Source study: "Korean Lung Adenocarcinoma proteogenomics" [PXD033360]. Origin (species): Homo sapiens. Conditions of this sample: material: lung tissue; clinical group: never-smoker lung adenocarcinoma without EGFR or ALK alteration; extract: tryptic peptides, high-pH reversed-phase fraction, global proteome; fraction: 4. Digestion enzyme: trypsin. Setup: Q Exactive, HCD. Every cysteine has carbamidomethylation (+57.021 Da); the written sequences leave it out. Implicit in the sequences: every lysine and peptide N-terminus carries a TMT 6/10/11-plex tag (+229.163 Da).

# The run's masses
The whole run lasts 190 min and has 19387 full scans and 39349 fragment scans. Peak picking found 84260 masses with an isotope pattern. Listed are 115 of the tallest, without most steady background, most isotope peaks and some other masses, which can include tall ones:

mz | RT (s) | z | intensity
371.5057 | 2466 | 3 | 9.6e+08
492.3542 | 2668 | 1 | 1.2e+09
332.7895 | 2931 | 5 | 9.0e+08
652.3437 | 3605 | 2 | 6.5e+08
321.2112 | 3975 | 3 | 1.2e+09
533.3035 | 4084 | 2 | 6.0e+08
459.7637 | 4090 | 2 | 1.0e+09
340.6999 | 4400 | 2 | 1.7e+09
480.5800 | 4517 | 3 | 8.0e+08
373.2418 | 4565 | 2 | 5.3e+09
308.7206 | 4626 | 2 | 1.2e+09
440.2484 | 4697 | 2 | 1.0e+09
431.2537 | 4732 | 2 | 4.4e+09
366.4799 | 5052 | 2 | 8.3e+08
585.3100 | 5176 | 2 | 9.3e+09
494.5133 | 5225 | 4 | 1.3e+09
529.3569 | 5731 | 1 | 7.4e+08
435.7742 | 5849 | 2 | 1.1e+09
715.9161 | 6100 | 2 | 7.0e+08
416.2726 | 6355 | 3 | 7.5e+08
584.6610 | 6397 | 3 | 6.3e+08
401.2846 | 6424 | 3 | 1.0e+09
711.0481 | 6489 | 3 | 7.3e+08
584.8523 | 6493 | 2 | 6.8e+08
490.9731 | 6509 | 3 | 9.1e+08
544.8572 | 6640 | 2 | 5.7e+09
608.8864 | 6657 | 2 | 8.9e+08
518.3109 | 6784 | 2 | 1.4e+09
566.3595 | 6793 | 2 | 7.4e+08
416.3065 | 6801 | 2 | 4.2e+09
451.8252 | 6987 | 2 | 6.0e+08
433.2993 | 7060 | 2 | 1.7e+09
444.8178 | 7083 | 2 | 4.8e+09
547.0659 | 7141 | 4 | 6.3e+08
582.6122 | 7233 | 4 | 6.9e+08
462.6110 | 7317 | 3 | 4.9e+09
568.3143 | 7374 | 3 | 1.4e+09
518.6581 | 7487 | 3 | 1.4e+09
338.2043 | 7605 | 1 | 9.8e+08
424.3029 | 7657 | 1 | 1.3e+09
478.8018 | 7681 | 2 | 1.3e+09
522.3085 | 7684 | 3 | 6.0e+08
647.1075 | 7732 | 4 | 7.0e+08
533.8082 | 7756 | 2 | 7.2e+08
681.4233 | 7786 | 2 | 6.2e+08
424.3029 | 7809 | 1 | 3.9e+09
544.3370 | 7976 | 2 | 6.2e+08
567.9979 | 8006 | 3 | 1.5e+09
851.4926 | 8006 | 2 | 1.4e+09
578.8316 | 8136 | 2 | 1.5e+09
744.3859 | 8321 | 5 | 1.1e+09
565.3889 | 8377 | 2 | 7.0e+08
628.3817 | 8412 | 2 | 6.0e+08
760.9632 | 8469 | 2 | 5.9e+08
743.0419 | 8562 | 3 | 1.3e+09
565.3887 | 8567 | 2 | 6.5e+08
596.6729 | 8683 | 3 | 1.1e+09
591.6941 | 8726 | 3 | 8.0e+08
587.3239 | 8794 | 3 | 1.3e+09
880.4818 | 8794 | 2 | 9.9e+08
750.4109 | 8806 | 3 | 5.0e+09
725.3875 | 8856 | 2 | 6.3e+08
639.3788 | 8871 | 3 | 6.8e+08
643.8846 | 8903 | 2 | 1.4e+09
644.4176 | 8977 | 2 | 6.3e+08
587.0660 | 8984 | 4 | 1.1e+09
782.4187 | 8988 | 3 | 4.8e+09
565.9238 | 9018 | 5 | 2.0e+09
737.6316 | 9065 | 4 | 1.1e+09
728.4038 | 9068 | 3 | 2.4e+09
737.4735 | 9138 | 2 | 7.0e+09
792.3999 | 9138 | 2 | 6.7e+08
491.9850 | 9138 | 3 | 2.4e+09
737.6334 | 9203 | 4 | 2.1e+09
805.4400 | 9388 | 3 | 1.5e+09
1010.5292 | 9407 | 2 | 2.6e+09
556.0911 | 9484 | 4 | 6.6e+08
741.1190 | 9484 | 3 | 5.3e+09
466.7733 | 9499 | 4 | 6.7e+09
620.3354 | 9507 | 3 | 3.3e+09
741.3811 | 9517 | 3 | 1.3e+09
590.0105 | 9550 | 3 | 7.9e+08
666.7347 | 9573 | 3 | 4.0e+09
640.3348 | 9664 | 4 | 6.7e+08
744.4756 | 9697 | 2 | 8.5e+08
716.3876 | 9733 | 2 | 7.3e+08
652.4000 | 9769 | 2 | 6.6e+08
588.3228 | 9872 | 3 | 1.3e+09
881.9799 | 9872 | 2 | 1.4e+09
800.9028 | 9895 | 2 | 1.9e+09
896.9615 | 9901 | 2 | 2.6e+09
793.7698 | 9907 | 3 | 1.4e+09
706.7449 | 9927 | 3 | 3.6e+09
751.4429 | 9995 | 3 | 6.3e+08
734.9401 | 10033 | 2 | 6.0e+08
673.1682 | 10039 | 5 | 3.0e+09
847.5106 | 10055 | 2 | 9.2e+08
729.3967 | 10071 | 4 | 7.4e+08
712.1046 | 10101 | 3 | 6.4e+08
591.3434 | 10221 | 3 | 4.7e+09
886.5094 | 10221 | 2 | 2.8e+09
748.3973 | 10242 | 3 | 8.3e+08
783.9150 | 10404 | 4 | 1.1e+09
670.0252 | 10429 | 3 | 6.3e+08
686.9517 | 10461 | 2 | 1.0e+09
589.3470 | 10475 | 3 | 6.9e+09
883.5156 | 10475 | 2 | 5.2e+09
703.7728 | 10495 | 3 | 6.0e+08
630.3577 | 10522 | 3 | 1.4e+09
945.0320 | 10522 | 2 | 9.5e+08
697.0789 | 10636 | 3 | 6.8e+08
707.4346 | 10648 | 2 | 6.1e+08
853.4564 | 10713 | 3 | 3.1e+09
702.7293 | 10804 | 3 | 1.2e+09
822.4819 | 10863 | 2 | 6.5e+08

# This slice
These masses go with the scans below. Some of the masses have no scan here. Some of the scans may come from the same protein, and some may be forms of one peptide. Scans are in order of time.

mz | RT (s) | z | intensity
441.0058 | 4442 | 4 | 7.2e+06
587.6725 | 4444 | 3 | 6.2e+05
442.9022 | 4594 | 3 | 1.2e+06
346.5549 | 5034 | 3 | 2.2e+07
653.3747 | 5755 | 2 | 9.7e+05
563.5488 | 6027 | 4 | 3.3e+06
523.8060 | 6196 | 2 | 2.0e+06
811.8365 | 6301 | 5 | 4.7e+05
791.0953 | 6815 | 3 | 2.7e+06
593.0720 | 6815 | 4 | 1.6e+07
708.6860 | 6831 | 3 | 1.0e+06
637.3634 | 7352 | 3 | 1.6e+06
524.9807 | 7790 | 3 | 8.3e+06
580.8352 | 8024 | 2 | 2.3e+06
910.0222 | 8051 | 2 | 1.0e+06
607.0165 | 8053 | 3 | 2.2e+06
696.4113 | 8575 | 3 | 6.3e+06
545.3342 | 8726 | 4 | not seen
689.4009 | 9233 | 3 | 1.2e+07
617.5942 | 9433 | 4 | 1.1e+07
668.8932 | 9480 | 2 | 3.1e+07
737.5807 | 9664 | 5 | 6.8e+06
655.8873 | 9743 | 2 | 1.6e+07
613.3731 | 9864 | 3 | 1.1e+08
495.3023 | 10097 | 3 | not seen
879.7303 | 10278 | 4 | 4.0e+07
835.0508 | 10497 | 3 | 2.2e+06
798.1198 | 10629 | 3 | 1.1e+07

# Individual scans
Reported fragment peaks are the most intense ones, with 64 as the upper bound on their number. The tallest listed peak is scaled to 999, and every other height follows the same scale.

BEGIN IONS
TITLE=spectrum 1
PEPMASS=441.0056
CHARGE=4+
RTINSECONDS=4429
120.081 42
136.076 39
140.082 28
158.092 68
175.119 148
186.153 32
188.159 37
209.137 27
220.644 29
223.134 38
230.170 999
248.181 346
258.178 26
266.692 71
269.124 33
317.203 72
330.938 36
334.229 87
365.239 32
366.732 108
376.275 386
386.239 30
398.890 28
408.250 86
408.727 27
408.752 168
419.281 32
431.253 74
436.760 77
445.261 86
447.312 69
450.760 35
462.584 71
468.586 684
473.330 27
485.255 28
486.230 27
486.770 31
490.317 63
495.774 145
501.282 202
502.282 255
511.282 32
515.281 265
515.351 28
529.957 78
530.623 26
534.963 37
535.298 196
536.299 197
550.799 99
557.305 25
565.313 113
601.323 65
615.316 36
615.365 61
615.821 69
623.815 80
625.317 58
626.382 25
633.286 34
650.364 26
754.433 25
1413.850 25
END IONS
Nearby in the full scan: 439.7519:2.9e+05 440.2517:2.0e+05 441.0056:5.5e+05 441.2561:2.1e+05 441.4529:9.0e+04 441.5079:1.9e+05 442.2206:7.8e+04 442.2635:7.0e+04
Rank 1: SQGLREEAERK [very strong]
Source protein: Huntingtin-interacting protein 1-related protein (HIP1R, O75146)
Labelled peaks:
m/z 230.17: cleaved tag
m/z 258.18: y2-NH3 2+
m/z 266.69: y2 2+
m/z 317.20: b1
m/z 366.73: y4 2+
m/z 376.28: y1
m/z 386.24: b5 2+
m/z 431.25: y5 2+
m/z 445.26: b2
m/z 450.76: b6 2+
m/z 462.58: b10 3+
m/z 485.26: b3-NH3
m/z 486.23: internal REEA
m/z 486.77: y6-H2O 2+
m/z 495.77: y6 2+
m/z 502.28: b3
m/z 515.28: b7 2+
m/z 515.35: y2-NH3
m/z 550.80: b8 2+
m/z 565.31: y7-NH3 2+
m/z 615.32: b9 2+
m/z 615.37: b4
m/z 650.36: y9-NH3 2+
m/z 754.43: b5-NH3

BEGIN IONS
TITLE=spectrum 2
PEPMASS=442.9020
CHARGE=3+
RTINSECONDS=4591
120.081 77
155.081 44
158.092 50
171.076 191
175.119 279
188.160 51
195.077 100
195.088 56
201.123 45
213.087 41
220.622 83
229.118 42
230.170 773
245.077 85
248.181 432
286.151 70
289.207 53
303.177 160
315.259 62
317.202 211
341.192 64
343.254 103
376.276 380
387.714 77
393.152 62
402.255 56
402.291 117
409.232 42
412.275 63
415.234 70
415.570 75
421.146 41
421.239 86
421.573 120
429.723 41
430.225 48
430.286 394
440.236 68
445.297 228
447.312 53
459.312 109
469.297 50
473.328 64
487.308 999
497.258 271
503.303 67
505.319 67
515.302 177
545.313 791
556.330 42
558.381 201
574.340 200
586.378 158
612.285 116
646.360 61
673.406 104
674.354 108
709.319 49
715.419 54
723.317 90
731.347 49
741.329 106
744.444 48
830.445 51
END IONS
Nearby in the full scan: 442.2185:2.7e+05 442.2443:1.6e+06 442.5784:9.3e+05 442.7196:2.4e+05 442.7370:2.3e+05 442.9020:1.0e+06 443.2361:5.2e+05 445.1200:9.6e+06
Rank 1: LSGVEDGHQR [very strong]
Source protein: Collagen alpha-1(XV) chain (COL15A1, P39059)
Labelled peaks:
m/z 158.09: y1-NH3
m/z 175.12: y1
m/z 220.62: y3 2+
m/z 230.17: cleaved tag
m/z 286.15: y2-NH3
m/z 303.18: y2
m/z 315.26: a1
m/z 343.25: b1
m/z 402.29: a2
m/z 412.28: b2-H2O
m/z 430.29: b2
m/z 440.24: y3
m/z 459.31: a3
m/z 469.30: b3-H2O
m/z 487.31: b3
m/z 497.26: y4
m/z 558.38: a4
m/z 586.38: b4
m/z 612.29: y5
m/z 715.42: b5
m/z 723.32: y6-H2O
m/z 741.33: y6
m/z 830.45: b6

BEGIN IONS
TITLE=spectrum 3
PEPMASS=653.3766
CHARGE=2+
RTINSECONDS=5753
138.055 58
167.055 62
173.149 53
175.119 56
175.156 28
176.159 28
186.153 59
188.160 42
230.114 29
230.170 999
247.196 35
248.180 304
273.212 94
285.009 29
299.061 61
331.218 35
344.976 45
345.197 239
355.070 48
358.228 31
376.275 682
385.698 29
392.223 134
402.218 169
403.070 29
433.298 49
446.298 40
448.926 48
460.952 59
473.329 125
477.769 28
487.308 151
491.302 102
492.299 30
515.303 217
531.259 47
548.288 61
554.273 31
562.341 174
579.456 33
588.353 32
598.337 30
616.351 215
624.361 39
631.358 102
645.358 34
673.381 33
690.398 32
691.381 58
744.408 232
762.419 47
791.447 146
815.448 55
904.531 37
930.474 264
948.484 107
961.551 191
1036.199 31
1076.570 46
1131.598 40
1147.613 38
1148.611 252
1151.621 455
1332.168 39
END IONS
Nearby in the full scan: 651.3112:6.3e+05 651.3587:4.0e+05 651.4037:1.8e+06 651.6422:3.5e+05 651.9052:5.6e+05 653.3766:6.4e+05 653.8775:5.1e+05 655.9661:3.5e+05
Rank 1: DGLTQADK [very strong]
Source protein: RNA polymerase II elongation factor ELL (ELL, P55199)
Labelled peaks:
m/z 230.11: internal TQ
m/z 230.17: cleaved tag
m/z 345.20: b1
m/z 376.28: y1
m/z 402.22: b2
m/z 487.31: a3
m/z 491.30: y2
m/z 515.30: b3
m/z 562.34: y3
m/z 588.35: a4
m/z 598.34: b4-H2O
m/z 616.35: b4
m/z 690.40: y4
m/z 744.41: b5
m/z 791.45: y5
m/z 815.45: b6
m/z 904.53: y6
m/z 930.47: b7
m/z 961.55: y7

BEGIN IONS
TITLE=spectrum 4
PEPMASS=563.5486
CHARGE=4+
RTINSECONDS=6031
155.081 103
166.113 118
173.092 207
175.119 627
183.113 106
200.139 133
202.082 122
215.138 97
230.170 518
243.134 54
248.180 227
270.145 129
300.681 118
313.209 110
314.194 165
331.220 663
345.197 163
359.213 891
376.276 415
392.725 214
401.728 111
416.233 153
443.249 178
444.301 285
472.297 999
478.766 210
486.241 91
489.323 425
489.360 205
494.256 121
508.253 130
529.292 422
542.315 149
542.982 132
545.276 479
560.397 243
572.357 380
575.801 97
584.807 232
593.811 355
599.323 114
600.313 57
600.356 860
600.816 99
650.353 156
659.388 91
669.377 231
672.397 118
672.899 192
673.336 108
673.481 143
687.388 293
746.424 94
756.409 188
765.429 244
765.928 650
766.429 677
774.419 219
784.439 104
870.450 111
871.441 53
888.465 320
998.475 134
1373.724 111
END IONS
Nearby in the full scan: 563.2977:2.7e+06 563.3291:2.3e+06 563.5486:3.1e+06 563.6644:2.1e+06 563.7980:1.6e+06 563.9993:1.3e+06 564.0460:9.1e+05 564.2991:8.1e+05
Rank 1: EIQSSNLETAM[Oxidation]SVIGDRR [strong]
Source protein: Huntingtin-interacting protein K (HYPK, Q9NX55)
Labelled peaks:
m/z 155.08: internal TA-H2O
m/z 166.11: y2 2+
m/z 173.09: internal TA
m/z 175.12: y1
m/z 202.08: internal SN
m/z 230.17: cleaved tag
m/z 243.13: y4-H2O 2+
m/z 313.21: y2-H2O
m/z 314.19: y2-NH3
m/z 331.22: y2
m/z 359.21: b1
m/z 392.73: y7-H2O 2+
m/z 401.73: y7 2+
m/z 444.30: a2
m/z 472.30: b2
m/z 486.24: y4-NH3
m/z 572.36: a3
m/z 599.32: y5-NH3
m/z 600.36: b3
m/z 659.39: a4
m/z 669.38: b4-H2O
m/z 687.39: b4
m/z 746.42: a5
m/z 756.41: b5-H2O
m/z 774.42: b5
m/z 784.44: y7-H2O
m/z 870.45: b6-H2O
m/z 871.44: b6-NH3
m/z 888.47: b6

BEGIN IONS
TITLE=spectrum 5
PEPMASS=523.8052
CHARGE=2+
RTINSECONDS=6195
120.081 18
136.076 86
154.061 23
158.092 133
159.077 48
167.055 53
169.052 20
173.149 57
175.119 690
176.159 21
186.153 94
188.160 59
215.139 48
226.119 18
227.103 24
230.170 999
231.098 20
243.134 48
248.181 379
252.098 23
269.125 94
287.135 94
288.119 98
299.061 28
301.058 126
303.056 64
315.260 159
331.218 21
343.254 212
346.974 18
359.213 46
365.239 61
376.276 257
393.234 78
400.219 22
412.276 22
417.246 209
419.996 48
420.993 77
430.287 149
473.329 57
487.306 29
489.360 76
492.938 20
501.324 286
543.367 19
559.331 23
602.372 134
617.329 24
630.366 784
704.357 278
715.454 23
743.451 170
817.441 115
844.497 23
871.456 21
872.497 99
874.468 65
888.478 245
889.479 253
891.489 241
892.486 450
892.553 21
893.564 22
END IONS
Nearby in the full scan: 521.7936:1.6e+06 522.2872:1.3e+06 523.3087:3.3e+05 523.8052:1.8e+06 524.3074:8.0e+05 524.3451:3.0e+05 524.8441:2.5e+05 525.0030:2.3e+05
Rank 1: ISAEIER [weak]; alternatively LSAEIER [weak]
Source protein: Guanine nucleotide-binding protein subunit alpha-14 (GNA14, O95837) (or a close relative)
Labelled peaks (first sequence):
m/z 158.09: y1-NH3
m/z 159.08: internal SA
m/z 175.12: y1
m/z 215.14: internal EI-CO
m/z 230.17: cleaved tag
m/z 243.13: internal EI
m/z 287.14: y2-NH3
m/z 288.12: internal SAE
m/z 315.26: a1
m/z 343.25: b1
m/z 400.22: y3-NH3
m/z 412.28: b2-H2O
m/z 417.25: y3
m/z 430.29: b2
m/z 473.33: a3
m/z 501.32: b3
m/z 602.37: a4
m/z 617.33: y5
m/z 630.37: b4
m/z 704.36: y6
m/z 715.45: a5
m/z 743.45: b5
m/z 844.50: a6
m/z 872.50: b6

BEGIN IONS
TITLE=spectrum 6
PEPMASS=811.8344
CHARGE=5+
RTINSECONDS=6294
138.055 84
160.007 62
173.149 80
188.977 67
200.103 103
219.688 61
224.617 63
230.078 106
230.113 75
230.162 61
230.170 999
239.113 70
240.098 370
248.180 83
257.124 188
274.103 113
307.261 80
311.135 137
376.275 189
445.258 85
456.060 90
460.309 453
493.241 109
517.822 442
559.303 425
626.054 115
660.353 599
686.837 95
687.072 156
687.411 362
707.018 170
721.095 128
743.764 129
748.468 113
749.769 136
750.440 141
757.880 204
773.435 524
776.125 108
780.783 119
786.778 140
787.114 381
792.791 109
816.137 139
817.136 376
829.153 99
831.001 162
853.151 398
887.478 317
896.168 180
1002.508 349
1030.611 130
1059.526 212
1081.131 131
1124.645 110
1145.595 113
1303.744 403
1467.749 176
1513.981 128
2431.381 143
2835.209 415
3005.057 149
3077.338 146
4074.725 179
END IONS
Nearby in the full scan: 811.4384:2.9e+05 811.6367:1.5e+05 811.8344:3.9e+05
Rank 1: NTNTINN[Deamidated]GTQQQAQSM[Oxidation]TTTIKPGDDWKK with an M+1 precursor [strong]
Source protein: Probable ATP-dependent RNA helicase DDX6 (DDX6, P26196)
Labelled peaks:
m/z 230.17: cleaved tag
m/z 274.10: internal N[Deamidated]GT
m/z 376.28: y1
m/z 445.26: b2
m/z 460.31: y3 2+
m/z 517.82: y4 2+
m/z 559.30: b3
m/z 660.35: b4
m/z 773.44: b5
m/z 831.00: y8 2+
m/z 887.48: b6
m/z 1002.51: b7
m/z 1030.61: y12-NH3 2+
m/z 1059.53: b8
m/z 1303.74: y7

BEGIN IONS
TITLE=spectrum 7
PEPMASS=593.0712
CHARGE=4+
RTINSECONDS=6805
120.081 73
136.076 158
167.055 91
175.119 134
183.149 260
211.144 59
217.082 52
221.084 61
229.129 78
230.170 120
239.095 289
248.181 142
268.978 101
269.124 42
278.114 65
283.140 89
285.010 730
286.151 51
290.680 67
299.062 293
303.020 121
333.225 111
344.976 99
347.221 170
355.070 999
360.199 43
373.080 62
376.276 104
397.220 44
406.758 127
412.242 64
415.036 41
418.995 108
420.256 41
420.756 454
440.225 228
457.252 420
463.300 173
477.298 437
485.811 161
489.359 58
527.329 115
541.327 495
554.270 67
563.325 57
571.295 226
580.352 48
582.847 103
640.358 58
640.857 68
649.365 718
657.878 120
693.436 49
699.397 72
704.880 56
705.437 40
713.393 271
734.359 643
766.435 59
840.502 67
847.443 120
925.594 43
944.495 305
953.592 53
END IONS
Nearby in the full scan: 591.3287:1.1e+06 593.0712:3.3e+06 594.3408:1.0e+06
Rank 1: RGHLFLQTDQPIYNPGQR [very strong]
Source protein: Complement C4-A (C4A, P0C0L4) (or a close relative)
Labelled peaks:
m/z 120.08: imm F
m/z 136.08: imm Y
m/z 175.12: y1
m/z 183.15: internal PI-CO
m/z 211.14: internal PI
m/z 217.08: internal TD
m/z 229.13: y4 2+
m/z 230.17: cleaved tag
m/z 269.12: internal NPG
m/z 278.11: internal YN
m/z 283.14: internal PGQ
m/z 286.15: y5 2+
m/z 290.68: b3 2+
m/z 347.22: b4 2+
m/z 360.20: y3
m/z 412.24: b5-NH3 2+
m/z 420.76: b5 2+
m/z 440.23: y4-NH3
m/z 457.25: y4
m/z 477.30: b6 2+
m/z 541.33: b7 2+
m/z 554.27: y5-NH3
m/z 563.33: b3-NH3
m/z 571.30: y5
m/z 580.35: b3
m/z 582.85: b8-H2O 2+
m/z 640.36: b9-H2O 2+
m/z 640.86: b9-NH3 2+
m/z 649.37: b9 2+
m/z 693.44: b4
m/z 704.88: b10-NH3 2+
m/z 713.39: b10 2+
m/z 734.36: y6
m/z 840.50: b5
m/z 847.44: y7
m/z 925.59: a6
m/z 944.50: y8
m/z 953.59: b6

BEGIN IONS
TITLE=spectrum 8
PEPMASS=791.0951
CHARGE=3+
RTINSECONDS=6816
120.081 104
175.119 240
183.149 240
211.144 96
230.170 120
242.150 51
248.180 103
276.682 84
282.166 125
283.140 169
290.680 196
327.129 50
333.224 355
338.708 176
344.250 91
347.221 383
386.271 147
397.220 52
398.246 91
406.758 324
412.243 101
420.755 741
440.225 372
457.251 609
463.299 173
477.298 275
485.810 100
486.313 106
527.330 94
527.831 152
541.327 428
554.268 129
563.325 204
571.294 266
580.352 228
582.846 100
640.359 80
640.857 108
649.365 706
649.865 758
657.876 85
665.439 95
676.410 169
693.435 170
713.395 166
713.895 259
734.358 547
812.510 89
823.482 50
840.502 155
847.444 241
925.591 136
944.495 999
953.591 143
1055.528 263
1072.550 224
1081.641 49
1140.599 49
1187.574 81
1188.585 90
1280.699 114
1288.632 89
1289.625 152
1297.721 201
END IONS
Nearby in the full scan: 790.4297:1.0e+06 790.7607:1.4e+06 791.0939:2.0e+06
Rank 1: RGHLFLQTDQPIYNPGQR with an M+2 precursor [very strong]
Source protein: Complement C4-A (C4A, P0C0L4) (or a close relative)
Labelled peaks:
m/z 120.08: imm F
m/z 175.12: y1
m/z 183.15: internal PI-CO
m/z 211.14: internal PI
m/z 230.17: cleaved tag
m/z 242.15: internal LQ
m/z 282.17: b3-NH3 2+
m/z 283.14: internal PGQ
m/z 290.68: b3 2+
m/z 338.71: b4-NH3 2+
m/z 347.22: b4 2+
m/z 386.27: b1
m/z 412.24: b5-NH3 2+
m/z 420.76: b5 2+
m/z 440.23: y4-NH3
m/z 457.25: y4
m/z 477.30: b6 2+
m/z 541.33: b7 2+
m/z 554.27: y5-NH3
m/z 563.33: b3-NH3
m/z 571.29: y5
m/z 580.35: b3
m/z 582.85: b8-H2O 2+
m/z 640.36: b9-H2O 2+
m/z 640.86: b9-NH3 2+
m/z 649.37: b9 2+
m/z 649.87: b9 2+ isotope
m/z 665.44: a4
m/z 676.41: b4-NH3
m/z 693.44: b4
m/z 713.40: b10 2+
m/z 713.90: b10 2+ isotope
m/z 734.36: y6
m/z 812.51: a5
m/z 823.48: b5-NH3
m/z 840.50: b5
m/z 847.44: y7
m/z 925.59: a6
m/z 944.50: y8
m/z 953.59: b6
m/z 1055.53: y9-NH3
m/z 1072.55: y9
m/z 1081.64: b7
m/z 1187.57: y10
m/z 1188.59: y10 isotope
m/z 1280.70: b9-NH3
m/z 1288.63: y11
m/z 1289.63: y11 isotope
m/z 1297.72: b9

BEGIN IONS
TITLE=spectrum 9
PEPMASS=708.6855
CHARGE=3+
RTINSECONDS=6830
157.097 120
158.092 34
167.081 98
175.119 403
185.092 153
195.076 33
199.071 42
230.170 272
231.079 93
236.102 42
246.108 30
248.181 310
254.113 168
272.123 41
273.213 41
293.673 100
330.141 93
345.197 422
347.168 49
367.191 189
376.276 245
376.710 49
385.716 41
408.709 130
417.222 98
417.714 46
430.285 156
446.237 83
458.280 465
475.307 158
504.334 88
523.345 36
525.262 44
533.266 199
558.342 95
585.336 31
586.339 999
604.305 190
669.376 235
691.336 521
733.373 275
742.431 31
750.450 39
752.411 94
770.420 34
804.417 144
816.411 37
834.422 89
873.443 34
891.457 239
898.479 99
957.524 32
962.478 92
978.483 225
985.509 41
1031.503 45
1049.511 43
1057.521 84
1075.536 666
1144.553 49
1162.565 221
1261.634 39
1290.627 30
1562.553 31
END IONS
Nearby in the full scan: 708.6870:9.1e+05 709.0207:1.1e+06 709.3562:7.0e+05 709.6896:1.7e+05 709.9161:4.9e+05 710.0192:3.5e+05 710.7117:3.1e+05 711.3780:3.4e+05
Rank 1: DIQM[Oxidation]TQSPSSLSASVGDR [very strong]
Source protein: Immunoglobulin kappa variable 1-16 (IGKV1-16, P04430) (or a close relative)
Labelled peaks:
m/z 157.10: internal VG
m/z 158.09: y1-NH3
m/z 167.08: internal SP-H2O
m/z 175.12: y1
m/z 185.09: internal SP
m/z 230.17: cleaved tag
m/z 246.11: internal SAS
m/z 254.11: internal SPS-H2O
m/z 272.12: internal SPS
m/z 330.14: y3-NH3
m/z 345.20: b1
m/z 347.17: y3
m/z 430.29: a2
m/z 446.24: y4
m/z 458.28: b2
m/z 533.27: y5
m/z 558.34: a3
m/z 586.34: b3
m/z 604.31: y6
m/z 669.38: b4-CH4SO
m/z 691.34: y7
m/z 733.37: b4
m/z 770.42: b5-CH4SO
m/z 804.42: y8
m/z 816.41: b5-H2O
m/z 834.42: b5
m/z 873.44: y9-H2O
m/z 891.46: y9
m/z 898.48: b6-CH4SO
m/z 962.48: b6
m/z 978.48: y10
m/z 985.51: b7-CH4SO
m/z 1031.50: b7-H2O
m/z 1049.51: b7
m/z 1057.52: y11-H2O
m/z 1075.54: y11
m/z 1144.55: y12-H2O
m/z 1162.57: y12
m/z 1290.63: y13

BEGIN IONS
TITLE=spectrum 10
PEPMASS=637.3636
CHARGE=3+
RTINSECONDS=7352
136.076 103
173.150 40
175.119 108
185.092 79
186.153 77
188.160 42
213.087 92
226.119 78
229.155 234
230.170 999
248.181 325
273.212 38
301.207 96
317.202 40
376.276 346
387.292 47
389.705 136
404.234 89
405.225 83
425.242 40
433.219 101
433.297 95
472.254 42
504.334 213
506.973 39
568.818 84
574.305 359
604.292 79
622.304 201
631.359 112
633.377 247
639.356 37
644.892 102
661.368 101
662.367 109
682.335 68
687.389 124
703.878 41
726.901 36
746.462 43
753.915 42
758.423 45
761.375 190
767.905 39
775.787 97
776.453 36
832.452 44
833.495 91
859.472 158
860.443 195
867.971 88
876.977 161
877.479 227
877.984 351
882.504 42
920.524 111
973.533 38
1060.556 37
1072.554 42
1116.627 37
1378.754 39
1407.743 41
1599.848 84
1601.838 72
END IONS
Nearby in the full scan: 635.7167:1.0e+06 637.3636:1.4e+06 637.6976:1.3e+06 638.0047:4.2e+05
Rank 1: SSW[Dioxidation]RVISSIEQK [strong]
Source protein: 14-3-3 protein beta/alpha (YWHAB, P31946) (or a close relative)
Labelled peaks:
m/z 230.17: cleaved tag
m/z 317.20: b1
m/z 376.28: y1
m/z 389.71: b4 2+
m/z 404.23: b2
m/z 504.33: y2
m/z 574.31: b8-NH3 2+
m/z 604.29: b3-H2O
m/z 622.30: b3
m/z 631.36: p-H2O 3+
m/z 633.38: y3
m/z 639.36: b9 2+
m/z 644.89: y9 2+
m/z 703.88: b10 2+
m/z 746.46: y4
m/z 761.38: b4-NH3
m/z 767.91: b11 2+
m/z 833.50: y5
m/z 860.44: b5-NH3
m/z 877.48: b5
m/z 920.52: y6
m/z 973.53: b6-NH3
m/z 1060.56: b7-NH3

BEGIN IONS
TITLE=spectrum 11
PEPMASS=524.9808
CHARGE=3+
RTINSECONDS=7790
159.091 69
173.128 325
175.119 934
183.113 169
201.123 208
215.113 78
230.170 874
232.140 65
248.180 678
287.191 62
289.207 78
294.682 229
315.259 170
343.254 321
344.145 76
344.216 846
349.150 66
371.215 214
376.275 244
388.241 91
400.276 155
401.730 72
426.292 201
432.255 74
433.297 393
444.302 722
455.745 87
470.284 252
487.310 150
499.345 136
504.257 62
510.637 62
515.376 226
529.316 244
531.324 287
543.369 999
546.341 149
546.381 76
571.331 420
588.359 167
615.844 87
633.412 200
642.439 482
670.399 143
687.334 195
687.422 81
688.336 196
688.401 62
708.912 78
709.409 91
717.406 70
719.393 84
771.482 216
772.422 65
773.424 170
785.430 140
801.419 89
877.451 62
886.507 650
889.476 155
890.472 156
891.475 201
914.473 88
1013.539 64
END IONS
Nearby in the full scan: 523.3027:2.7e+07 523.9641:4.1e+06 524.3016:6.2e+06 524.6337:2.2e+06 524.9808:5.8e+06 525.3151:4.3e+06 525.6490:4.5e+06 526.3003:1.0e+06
Rank 1: LTVVEDVTVGRR [very strong]
Source protein: Zinc finger FYVE domain-containing protein 21 (ZFYVE21, Q9BQ24)
Labelled peaks:
m/z 173.13: internal TV-CO
m/z 175.12: y1
m/z 183.11: internal TV-H2O
m/z 201.12: internal TV
m/z 230.17: cleaved tag
m/z 294.68: y5 2+
m/z 315.26: a1
m/z 343.25: b1
m/z 344.15: internal VED
m/z 344.22: y6 2+
m/z 371.22: y3-NH3
m/z 388.24: y3
m/z 401.73: y7 2+
m/z 426.29: b2-H2O
m/z 444.30: b2
m/z 470.28: y4-NH3
m/z 487.31: y4
m/z 515.38: a3
m/z 543.37: b3
m/z 571.33: y5-NH3
m/z 588.36: y5
m/z 615.84: y11 2+
m/z 642.44: b4
m/z 670.40: y6-NH3
m/z 687.42: y6
m/z 771.48: b5
m/z 785.43: y7-NH3
m/z 886.51: b6
m/z 914.47: y8-NH3
m/z 1013.54: y9-NH3

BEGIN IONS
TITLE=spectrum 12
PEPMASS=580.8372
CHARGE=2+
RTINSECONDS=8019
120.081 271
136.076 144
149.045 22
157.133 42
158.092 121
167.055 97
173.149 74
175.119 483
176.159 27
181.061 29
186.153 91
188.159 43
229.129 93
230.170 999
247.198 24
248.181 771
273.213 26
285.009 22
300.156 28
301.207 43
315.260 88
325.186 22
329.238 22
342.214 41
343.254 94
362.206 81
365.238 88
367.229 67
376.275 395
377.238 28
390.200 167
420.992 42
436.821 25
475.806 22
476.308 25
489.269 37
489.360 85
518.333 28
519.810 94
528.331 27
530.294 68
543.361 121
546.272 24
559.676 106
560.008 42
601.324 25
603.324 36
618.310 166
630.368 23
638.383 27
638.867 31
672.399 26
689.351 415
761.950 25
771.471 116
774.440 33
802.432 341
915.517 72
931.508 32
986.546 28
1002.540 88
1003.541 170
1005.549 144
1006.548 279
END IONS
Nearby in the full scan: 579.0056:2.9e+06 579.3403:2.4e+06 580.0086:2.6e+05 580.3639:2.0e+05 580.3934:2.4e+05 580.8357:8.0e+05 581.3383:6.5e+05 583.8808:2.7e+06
Rank 1: CVEALLAR [very strong]
Source protein: DNA-binding protein RFXANK (RFXANK, O14593)
Labelled peaks:
m/z 158.09: y1-NH3
m/z 175.12: y1
m/z 229.13: y2-NH3
m/z 230.17: cleaved tag
m/z 300.16: internal VEA
m/z 342.21: y3-NH3
m/z 362.21: a1
m/z 377.24: y7-H2O 2+
m/z 390.20: b1
m/z 489.27: b2
m/z 543.36: y5
m/z 618.31: b3
m/z 672.40: y6
m/z 689.35: b4
m/z 771.47: y7
m/z 774.44: a5
m/z 802.43: b5
m/z 915.52: b6
m/z 986.55: b7

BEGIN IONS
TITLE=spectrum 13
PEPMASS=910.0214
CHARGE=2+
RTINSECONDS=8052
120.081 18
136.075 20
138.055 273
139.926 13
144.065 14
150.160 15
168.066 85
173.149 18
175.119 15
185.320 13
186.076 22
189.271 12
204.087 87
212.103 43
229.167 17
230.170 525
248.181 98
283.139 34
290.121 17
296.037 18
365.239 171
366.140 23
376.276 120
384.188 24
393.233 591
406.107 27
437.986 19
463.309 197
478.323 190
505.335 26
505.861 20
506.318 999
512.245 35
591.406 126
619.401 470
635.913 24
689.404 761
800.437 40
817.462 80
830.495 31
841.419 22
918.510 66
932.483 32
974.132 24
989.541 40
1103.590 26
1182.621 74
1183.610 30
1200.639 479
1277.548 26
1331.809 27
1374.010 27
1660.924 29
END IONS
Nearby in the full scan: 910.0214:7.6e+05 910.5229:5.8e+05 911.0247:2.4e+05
Rank 1: YLIPNATQPESK [very strong]
Source protein: 14-3-3 protein beta/alpha (YWHAB, P31946)
Labelled peaks:
m/z 136.08: imm Y
m/z 212.10: internal PN
m/z 230.17: cleaved tag
m/z 283.14: internal PNA
m/z 365.24: a1
m/z 376.28: y1
m/z 384.19: internal PNAT
m/z 393.23: b1
m/z 463.31: y2
m/z 478.32: a2
m/z 506.32: b2
m/z 512.25: internal PNATQ
m/z 591.41: a3
m/z 619.40: b3
m/z 689.40: y4
m/z 800.44: y5-NH3
m/z 817.46: y5
m/z 830.50: b5
m/z 918.51: y6
m/z 989.54: y7
m/z 1103.59: y8
m/z 1182.62: y9-H2O
m/z 1183.61: y9-NH3
m/z 1200.64: y9

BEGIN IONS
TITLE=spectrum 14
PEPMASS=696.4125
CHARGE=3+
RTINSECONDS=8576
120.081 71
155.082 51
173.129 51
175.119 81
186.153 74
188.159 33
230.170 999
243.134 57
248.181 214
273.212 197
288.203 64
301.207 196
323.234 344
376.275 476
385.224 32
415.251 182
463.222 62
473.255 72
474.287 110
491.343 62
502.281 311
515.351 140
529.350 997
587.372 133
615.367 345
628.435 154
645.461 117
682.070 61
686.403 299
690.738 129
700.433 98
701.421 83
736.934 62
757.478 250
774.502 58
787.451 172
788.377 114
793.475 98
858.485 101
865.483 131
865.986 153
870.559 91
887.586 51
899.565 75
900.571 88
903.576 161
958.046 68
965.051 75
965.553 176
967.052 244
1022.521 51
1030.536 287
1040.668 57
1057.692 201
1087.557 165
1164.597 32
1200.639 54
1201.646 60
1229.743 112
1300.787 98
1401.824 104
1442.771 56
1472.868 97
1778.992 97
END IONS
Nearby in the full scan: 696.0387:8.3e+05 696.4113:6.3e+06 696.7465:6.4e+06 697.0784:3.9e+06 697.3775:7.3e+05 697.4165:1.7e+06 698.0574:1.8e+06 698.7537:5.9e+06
Rank 1: ANSLATAGDGLIELRK [very strong]
Source protein: Prohibitin 1 (PHB1, P35232)
Labelled peaks:
m/z 230.17: cleaved tag
m/z 243.13: internal IE
m/z 273.21: a1
m/z 301.21: b1
m/z 323.23: y3 2+
m/z 376.28: y1
m/z 415.25: b2
m/z 474.29: a3
m/z 502.28: b3
m/z 515.35: y2-NH3
m/z 529.35: y7 2+
m/z 587.37: a4
m/z 615.37: b4
m/z 628.44: y3-NH3
m/z 645.46: y3
m/z 686.40: b5
m/z 690.74: p-NH3 3+
m/z 701.42: y11 2+
m/z 736.93: y12 2+
m/z 757.48: y4-NH3
m/z 774.50: y4
m/z 787.45: b6
m/z 793.48: y13 2+
m/z 858.49: b7
m/z 870.56: y5-NH3
m/z 887.59: y5
m/z 1030.54: b9
m/z 1040.67: y7-NH3
m/z 1057.69: y7
m/z 1087.56: b10
m/z 1200.64: b11
m/z 1201.65: b11 isotope
m/z 1229.74: y9
m/z 1300.79: y10
m/z 1401.82: y11
m/z 1442.77: b13
m/z 1472.87: y12

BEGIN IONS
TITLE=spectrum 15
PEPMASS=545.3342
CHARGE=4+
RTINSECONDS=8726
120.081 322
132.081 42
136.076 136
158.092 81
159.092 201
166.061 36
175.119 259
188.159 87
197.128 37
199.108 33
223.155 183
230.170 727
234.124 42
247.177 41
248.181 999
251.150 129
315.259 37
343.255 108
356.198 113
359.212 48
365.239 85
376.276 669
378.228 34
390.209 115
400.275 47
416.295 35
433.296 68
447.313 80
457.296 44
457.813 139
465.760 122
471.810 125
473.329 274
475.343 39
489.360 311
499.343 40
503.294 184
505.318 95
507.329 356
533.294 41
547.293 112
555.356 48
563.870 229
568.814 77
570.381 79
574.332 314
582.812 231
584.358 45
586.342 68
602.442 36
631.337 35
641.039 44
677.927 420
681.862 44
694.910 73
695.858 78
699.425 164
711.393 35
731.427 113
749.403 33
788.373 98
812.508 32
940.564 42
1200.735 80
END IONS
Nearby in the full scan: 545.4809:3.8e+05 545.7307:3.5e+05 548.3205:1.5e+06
Rank 1: KLNQALLDLHALGSAR [very strong]
Source protein: Ferritin light chain (FTL, P02792)
Labelled peaks:
m/z 158.09: y1-NH3
m/z 175.12: y1
m/z 230.17: cleaved tag
m/z 356.20: y7 2+
m/z 390.21: y4
m/z 471.81: b4 2+
m/z 503.29: y5
m/z 507.33: b5 2+
m/z 555.36: b6-NH3 2+
m/z 563.87: b6 2+
m/z 574.33: y6
m/z 677.93: b8 2+
m/z 711.39: y7

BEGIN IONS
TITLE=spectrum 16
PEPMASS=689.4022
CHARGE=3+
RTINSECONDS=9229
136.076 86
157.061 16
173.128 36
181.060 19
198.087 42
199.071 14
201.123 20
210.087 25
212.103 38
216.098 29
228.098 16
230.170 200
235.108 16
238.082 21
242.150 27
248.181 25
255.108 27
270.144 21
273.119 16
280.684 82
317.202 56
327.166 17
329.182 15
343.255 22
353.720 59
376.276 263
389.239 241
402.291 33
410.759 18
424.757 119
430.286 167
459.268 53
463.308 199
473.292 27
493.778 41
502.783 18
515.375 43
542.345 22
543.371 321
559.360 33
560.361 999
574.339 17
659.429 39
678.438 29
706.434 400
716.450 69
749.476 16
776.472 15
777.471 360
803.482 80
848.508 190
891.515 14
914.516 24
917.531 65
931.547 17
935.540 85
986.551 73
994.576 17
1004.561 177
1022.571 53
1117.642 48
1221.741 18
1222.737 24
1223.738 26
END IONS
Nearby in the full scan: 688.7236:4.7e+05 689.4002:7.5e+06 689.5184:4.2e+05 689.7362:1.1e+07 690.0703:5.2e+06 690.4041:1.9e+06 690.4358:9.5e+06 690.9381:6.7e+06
Rank 1: SLIYAASSLQSGVPSK [very strong]
Source protein: Immunoglobulin kappa variable 1-16 (IGKV1-16, P04430)
Labelled peaks:
m/z 136.08: imm Y
m/z 173.13: internal SL-CO
m/z 198.09: internal QS-H2O
m/z 201.12: internal SL
m/z 216.10: internal QS
m/z 230.17: cleaved tag
m/z 235.11: internal YA
m/z 242.15: internal LQ
m/z 255.11: internal QSG-H2O
m/z 273.12: internal QSG
m/z 280.68: y3 2+
m/z 317.20: b1
m/z 329.18: internal SLQ
m/z 376.28: y1
m/z 402.29: a2
m/z 430.29: b2
m/z 463.31: y2
m/z 515.38: a3
m/z 542.35: y3-H2O
m/z 543.37: b3
m/z 560.36: y3
m/z 659.43: y4
m/z 678.44: a4
m/z 706.43: b4
m/z 716.45: y5
m/z 749.48: a5
m/z 777.47: b5
m/z 803.48: y6
m/z 848.51: b6
m/z 914.52: y7-NH3
m/z 917.53: b7-H2O
m/z 931.55: y7
m/z 935.54: b7
m/z 994.58: a8
m/z 1004.56: b8-H2O
m/z 1022.57: b8
m/z 1117.64: b9-H2O

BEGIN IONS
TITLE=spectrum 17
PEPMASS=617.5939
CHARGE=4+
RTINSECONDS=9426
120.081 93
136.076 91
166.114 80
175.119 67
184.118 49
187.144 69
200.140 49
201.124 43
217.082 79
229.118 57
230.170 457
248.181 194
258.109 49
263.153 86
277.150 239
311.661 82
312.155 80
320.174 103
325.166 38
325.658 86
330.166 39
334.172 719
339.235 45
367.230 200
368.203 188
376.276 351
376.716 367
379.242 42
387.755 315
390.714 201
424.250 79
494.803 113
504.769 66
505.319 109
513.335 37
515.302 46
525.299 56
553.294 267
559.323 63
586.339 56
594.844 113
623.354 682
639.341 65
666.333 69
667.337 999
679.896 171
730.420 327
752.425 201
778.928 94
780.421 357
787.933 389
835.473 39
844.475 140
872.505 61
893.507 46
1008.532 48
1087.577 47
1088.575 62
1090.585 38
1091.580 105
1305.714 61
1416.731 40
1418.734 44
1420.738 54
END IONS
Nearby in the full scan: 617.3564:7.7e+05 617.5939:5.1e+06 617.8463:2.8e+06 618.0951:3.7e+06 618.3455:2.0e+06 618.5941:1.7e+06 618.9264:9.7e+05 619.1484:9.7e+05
Rank 1: HGENIIDTLGAEVDRLEK [very strong]
Source protein: Proton-coupled zinc antiporter SLC30A9, mitochondrial (SLC30A9, Q6PML9)
Labelled peaks:
m/z 184.12: b1 2+
m/z 201.12: internal ID-CO
m/z 217.08: internal DT
m/z 229.12: internal ID
m/z 230.17: cleaved tag
m/z 258.11: internal GAE
m/z 277.15: b3 2+
m/z 312.16: internal IDT-H2O
m/z 325.17: b4-H2O 2+
m/z 325.66: b4-NH3 2+
m/z 330.17: internal IDT
m/z 334.17: b4 2+
m/z 339.24: a1
m/z 367.23: b1
m/z 376.28: y1
m/z 379.24: y4-NH3 2+
m/z 387.76: y4 2+
m/z 390.71: b5 2+
m/z 424.25: b2
m/z 494.80: y6 2+
m/z 504.77: b7 2+
m/z 505.32: y2
m/z 525.30: a3
m/z 553.29: b3
m/z 559.32: y7 2+
m/z 594.84: y8 2+
m/z 623.35: y9 2+
m/z 639.34: a4
m/z 667.34: b4
m/z 679.90: y10 2+
m/z 730.42: y11 2+
m/z 752.43: a5
m/z 778.93: y12-H2O 2+
m/z 780.42: b5
m/z 787.93: y12 2+
m/z 835.47: y13-H2O 2+
m/z 844.48: y13 2+
m/z 872.51: y5-NH3
m/z 893.51: b6
m/z 1008.53: b7

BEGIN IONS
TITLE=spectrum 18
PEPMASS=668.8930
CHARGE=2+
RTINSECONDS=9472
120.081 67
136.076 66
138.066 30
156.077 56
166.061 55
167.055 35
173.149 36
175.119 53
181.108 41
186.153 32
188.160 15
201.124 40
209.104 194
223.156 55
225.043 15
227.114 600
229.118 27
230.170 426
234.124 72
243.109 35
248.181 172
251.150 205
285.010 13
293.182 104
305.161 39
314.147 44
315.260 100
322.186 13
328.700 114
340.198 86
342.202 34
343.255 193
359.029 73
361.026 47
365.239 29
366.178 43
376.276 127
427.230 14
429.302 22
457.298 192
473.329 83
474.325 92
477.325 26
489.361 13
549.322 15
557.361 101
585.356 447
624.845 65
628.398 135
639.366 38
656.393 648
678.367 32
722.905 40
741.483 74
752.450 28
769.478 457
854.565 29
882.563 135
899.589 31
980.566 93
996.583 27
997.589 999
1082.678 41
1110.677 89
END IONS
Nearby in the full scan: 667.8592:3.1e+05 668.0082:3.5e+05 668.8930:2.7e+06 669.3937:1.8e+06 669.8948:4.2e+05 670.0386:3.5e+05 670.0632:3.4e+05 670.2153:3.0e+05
Rank 1: LNQALLDLHA [very strong]
Source protein: Ferritin light chain (FTL, P02792)
Labelled peaks:
m/z 201.12: internal LD-CO
m/z 209.10: y2-H2O
m/z 223.16: internal LH-CO
m/z 227.11: y2
m/z 229.12: internal LD
m/z 230.17: cleaved tag
m/z 243.11: internal NQ
m/z 251.15: internal LH
m/z 314.15: internal NQA
m/z 315.26: a1
m/z 322.19: y3-H2O
m/z 340.20: y3
m/z 342.20: internal LLD
m/z 343.26: b1
m/z 366.18: internal DLH
m/z 427.23: internal NQAL
m/z 429.30: a2
m/z 457.30: b2
m/z 557.36: a3
m/z 585.36: b3
m/z 628.40: a4
m/z 639.37: b4-NH3
m/z 656.39: b4
m/z 741.48: a5
m/z 752.45: b5-NH3
m/z 769.48: b5
m/z 854.57: a6
m/z 882.56: b6
m/z 980.57: b7-NH3
m/z 997.59: b7
m/z 1082.68: a8
m/z 1110.68: b8

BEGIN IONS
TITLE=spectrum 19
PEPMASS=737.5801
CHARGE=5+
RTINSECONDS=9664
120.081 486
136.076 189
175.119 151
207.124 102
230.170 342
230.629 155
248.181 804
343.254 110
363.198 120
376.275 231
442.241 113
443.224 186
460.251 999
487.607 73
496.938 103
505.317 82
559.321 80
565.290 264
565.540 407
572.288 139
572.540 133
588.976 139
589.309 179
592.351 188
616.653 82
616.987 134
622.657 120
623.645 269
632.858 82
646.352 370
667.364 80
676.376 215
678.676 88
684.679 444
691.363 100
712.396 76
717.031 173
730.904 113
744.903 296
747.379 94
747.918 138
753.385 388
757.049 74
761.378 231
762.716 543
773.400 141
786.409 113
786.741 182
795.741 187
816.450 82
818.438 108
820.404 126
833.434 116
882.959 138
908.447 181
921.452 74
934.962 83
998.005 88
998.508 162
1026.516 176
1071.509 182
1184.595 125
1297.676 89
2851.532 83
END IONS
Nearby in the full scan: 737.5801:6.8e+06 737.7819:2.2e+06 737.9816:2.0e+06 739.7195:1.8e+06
Rank 1: LTSLSDRYVSHFETEGPHVLLYFDSVPTSR with an M+2 precursor [very strong]
Source protein: Complement C4-A (C4A, P0C0L4) (or a close relative)
Labelled peaks:
m/z 120.08: imm F
m/z 136.08: imm Y
m/z 175.12: y1
m/z 230.17: cleaved tag
m/z 230.63: y4 2+
m/z 343.25: b1
m/z 363.20: y3
m/z 442.24: y4-H2O
m/z 443.22: y4-NH3
m/z 460.25: y4
m/z 496.94: b11 3+
m/z 559.32: y5
m/z 588.98: b13 3+
m/z 589.31: b13 3+ isotope
m/z 622.66: b14 3+
m/z 632.86: b9 2+
m/z 646.35: y6
m/z 667.36: b10-H2O 2+
m/z 676.38: b10 2+
m/z 684.68: b16 3+
m/z 717.03: b17 3+
m/z 744.90: b11 2+
m/z 761.38: y7
m/z 762.72: b18 3+
m/z 795.74: b19 3+
m/z 818.44: b12 2+
m/z 833.43: b20 3+
m/z 882.96: b13 2+
m/z 908.45: y8
m/z 998.01: b15 2+
m/z 998.51: b15 2+ isotope
m/z 1026.52: b16 2+
m/z 1071.51: y9
m/z 1184.60: y10
m/z 1297.68: y11

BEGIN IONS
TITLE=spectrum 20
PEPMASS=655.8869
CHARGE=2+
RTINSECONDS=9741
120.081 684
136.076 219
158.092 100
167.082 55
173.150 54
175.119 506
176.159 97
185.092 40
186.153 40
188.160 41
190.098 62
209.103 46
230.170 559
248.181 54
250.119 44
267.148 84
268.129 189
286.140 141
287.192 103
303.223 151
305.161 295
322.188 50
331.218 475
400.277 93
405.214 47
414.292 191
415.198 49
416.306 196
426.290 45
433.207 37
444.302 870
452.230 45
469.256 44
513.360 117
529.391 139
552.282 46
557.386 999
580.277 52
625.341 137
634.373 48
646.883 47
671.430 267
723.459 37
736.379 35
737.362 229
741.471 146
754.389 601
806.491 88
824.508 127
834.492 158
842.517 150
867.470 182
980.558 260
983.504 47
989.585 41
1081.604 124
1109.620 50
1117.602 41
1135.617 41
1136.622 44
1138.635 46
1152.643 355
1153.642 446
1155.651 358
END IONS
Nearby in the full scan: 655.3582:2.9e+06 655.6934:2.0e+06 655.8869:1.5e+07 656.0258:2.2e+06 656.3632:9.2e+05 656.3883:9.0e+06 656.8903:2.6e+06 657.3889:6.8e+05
Rank 1: TLIPSTFFR [very strong]
Source protein: Collagen alpha-1(XV) chain (COL15A1, P39059)
Labelled peaks:
m/z 120.08: imm F
m/z 158.09: y1-NH3
m/z 167.08: internal PS-H2O
m/z 175.12: y1
m/z 185.09: internal PS
m/z 230.17: cleaved tag
m/z 268.13: internal PST-H2O
m/z 286.14: internal PST
m/z 303.22: a1
m/z 305.16: y2-NH3
m/z 322.19: y2
m/z 331.22: b1
m/z 416.31: a2
m/z 426.29: b2-H2O
m/z 433.21: internal PSTF
m/z 444.30: b2
m/z 452.23: y3-NH3
m/z 469.26: y3
m/z 529.39: a3
m/z 557.39: b3
m/z 580.28: internal PSTFF
m/z 646.88: p-H2O 2+
m/z 723.46: b5-H2O
m/z 736.38: y6-H2O
m/z 737.36: y6-NH3
m/z 741.47: b5
m/z 754.39: y6
m/z 824.51: b6-H2O
m/z 842.52: b6
m/z 867.47: y7
m/z 980.56: y8
m/z 989.59: b7

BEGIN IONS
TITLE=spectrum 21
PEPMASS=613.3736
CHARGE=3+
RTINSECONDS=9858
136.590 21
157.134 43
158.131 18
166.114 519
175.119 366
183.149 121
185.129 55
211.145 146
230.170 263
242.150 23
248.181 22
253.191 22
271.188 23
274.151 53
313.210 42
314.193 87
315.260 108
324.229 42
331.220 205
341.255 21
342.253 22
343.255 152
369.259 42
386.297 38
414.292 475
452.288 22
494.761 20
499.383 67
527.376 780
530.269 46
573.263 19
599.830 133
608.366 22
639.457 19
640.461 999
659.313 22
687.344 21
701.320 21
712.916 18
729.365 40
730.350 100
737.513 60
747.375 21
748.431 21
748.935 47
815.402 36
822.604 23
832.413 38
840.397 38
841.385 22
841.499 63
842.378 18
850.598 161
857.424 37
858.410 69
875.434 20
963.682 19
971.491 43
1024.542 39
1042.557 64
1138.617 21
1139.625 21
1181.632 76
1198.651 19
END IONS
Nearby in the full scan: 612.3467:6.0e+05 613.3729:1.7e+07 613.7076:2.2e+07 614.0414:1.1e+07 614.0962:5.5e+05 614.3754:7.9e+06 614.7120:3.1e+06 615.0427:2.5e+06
Rank 1: IALLPLLQAETDRR [very strong]
Source protein: NADH dehydrogenase [ubiquinone] 1 alpha subcomplex subunit 13 (NDUFA13, Q9P0J0)
Labelled peaks:
m/z 157.13: internal AL-CO
m/z 166.11: y2 2+
m/z 175.12: y1
m/z 183.15: internal LP-CO
m/z 185.13: internal AL
m/z 211.15: internal LP
m/z 230.17: cleaved tag
m/z 242.15: internal LQ
m/z 274.15: y4 2+
m/z 313.21: y2-H2O
m/z 314.19: y2-NH3
m/z 315.26: a1
m/z 324.23: internal LLP
m/z 331.22: y2
m/z 343.26: b1
m/z 386.30: a2
m/z 414.29: b2
m/z 452.29: internal PLLQ
m/z 494.76: y8 2+
m/z 499.38: a3
m/z 527.38: b3
m/z 530.27: y4-NH3
m/z 599.83: y10 2+
m/z 640.46: b4
m/z 659.31: y5-NH3
m/z 712.92: y12 2+
m/z 729.37: y6-H2O
m/z 730.35: y6-NH3
m/z 737.51: b5
m/z 747.38: y6
m/z 748.43: y13 2+
m/z 822.60: a6
m/z 850.60: b6
m/z 857.42: y7-H2O
m/z 858.41: y7-NH3
m/z 875.43: y7
m/z 963.68: b7
m/z 971.49: y8-NH3
m/z 1181.63: y10-NH3
m/z 1198.65: y10

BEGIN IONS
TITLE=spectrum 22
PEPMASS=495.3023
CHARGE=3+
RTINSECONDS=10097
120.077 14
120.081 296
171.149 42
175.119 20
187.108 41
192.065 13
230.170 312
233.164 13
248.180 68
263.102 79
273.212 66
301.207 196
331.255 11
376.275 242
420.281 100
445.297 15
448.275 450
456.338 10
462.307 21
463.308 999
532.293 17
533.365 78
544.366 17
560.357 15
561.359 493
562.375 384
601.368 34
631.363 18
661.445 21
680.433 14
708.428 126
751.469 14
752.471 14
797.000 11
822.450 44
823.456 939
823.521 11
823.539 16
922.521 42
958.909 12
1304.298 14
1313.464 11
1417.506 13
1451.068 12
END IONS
Rank 1: AFLFDVVSK [very strong]
Source protein: Ras-related GTP-binding protein C (RRAGC, Q9HB90) (or a close relative)
Labelled peaks:
m/z 120.08: imm F
m/z 187.11: internal VS
m/z 230.17: cleaved tag
m/z 263.10: internal FD
m/z 273.21: a1
m/z 301.21: b1
m/z 376.28: y1
m/z 420.28: a2
m/z 445.30: y2-H2O
m/z 448.28: b2
m/z 463.31: y2
m/z 533.37: a3
m/z 544.37: y3-H2O
m/z 561.36: b3
m/z 562.38: y3
m/z 661.45: y4
m/z 680.43: a4
m/z 708.43: b4
m/z 823.46: b5
m/z 922.52: b6

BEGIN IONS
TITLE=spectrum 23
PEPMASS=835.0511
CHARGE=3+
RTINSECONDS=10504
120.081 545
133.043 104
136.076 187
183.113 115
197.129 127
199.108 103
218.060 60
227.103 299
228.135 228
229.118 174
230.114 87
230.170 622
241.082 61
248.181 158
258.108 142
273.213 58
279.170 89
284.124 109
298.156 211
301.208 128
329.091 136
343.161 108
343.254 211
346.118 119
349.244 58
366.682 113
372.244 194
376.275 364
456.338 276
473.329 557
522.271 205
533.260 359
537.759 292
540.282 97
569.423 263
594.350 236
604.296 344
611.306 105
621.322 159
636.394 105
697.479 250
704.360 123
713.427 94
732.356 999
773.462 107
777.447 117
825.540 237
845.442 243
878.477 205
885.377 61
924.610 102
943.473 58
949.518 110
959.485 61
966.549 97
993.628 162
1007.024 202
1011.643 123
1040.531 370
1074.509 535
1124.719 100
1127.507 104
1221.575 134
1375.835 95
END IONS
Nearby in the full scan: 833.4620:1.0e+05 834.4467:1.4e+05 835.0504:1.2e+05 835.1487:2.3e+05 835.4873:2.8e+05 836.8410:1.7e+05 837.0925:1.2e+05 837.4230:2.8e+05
Rank 1: unknown

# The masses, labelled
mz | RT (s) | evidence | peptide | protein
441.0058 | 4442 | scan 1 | SQGLREEAERK | HIP1R
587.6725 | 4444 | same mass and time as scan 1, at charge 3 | SQGLREEAERK | HIP1R
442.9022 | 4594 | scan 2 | LSGVEDGHQR | COL15A1
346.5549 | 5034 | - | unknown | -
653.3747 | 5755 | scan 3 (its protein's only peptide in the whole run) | DGLTQADK | ELL (rests on one peptide)
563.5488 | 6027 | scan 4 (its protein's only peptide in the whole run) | EIQSSNLETAM[Oxidation]SVIGDRR | HYPK (rests on one peptide)
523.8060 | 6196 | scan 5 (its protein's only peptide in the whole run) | ISAEIER (I or L uncertain) | GNA14 (or a close relative) (rests on one peptide)
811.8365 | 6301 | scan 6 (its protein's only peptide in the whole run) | NTNTINN[Deamidated]GTQQQAQSM[Oxidation]TTTIKPGDDWKK with an M+1 precursor | DDX6 (rests on one peptide)
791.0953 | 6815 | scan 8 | RGHLFLQTDQPIYNPGQR with an M+2 precursor | C4A (or a close relative)
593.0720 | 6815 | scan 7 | RGHLFLQTDQPIYNPGQR | C4A (or a close relative)
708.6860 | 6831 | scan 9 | DIQM[Oxidation]TQSPSSLSASVGDR | IGKV1-16 (or a close relative)
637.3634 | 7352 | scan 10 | SSW[Dioxidation]RVISSIEQK | YWHAB (or a close relative)
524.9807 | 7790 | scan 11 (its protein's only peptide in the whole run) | LTVVEDVTVGRR | ZFYVE21 (rests on one peptide)
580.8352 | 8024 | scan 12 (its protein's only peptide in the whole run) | CVEALLAR | RFXANK (rests on one peptide)
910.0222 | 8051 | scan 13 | YLIPNATQPESK | YWHAB
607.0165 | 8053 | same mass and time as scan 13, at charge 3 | YLIPNATQPESK | YWHAB
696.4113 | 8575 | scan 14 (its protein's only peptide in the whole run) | ANSLATAGDGLIELRK | PHB1 (rests on one peptide)
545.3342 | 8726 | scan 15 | KLNQALLDLHALGSAR | FTL
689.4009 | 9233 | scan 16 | SLIYAASSLQSGVPSK | IGKV1-16
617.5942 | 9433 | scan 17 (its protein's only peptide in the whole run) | HGENIIDTLGAEVDRLEK | SLC30A9 (rests on one peptide)
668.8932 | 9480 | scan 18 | LNQALLDLHA | FTL
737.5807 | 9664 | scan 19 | LTSLSDRYVSHFETEGPHVLLYFDSVPTSR with an M+2 precursor | C4A (or a close relative)
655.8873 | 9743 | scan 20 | TLIPSTFFR | COL15A1
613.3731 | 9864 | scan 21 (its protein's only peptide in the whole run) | IALLPLLQAETDRR | NDUFA13 (rests on one peptide)
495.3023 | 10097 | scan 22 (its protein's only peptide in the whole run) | AFLFDVVSK | RRAGC (or a close relative) (rests on one peptide)
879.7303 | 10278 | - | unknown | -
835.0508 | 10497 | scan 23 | unknown | -
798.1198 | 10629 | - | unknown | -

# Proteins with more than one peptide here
- Scans 2 and 20: 2 peptides of Collagen alpha-1(XV) chain (COL15A1, P39059). These scans cover residues 81-89 and 124-133 of its 1388 residues.
- Scans 7, 8 and 19: 2 peptides of Complement C4-A (C4A, P0C0L4). These scans cover residues 138-155 and 1504-1533 of its 1744 residues. Each could also come from a close relative.
- Scans 9 and 16: 2 peptides of Immunoglobulin kappa variable 1-16 (IGKV1-16, P04430). These scans cover residues 23-40 and 68-83 of its 117 residues. 1 of the peptides could also come from a close relative.
- Scans 10 and 13: 2 peptides of 14-3-3 protein beta/alpha (YWHAB, P31946). These scans cover residues 59-70 and 106-117 of its 246 residues. 1 of the peptides could also come from a close relative.
- Scans 15 and 18: 2 peptides of Ferritin light chain (FTL, P02792). These scans cover residues 106-121 of its 175 residues.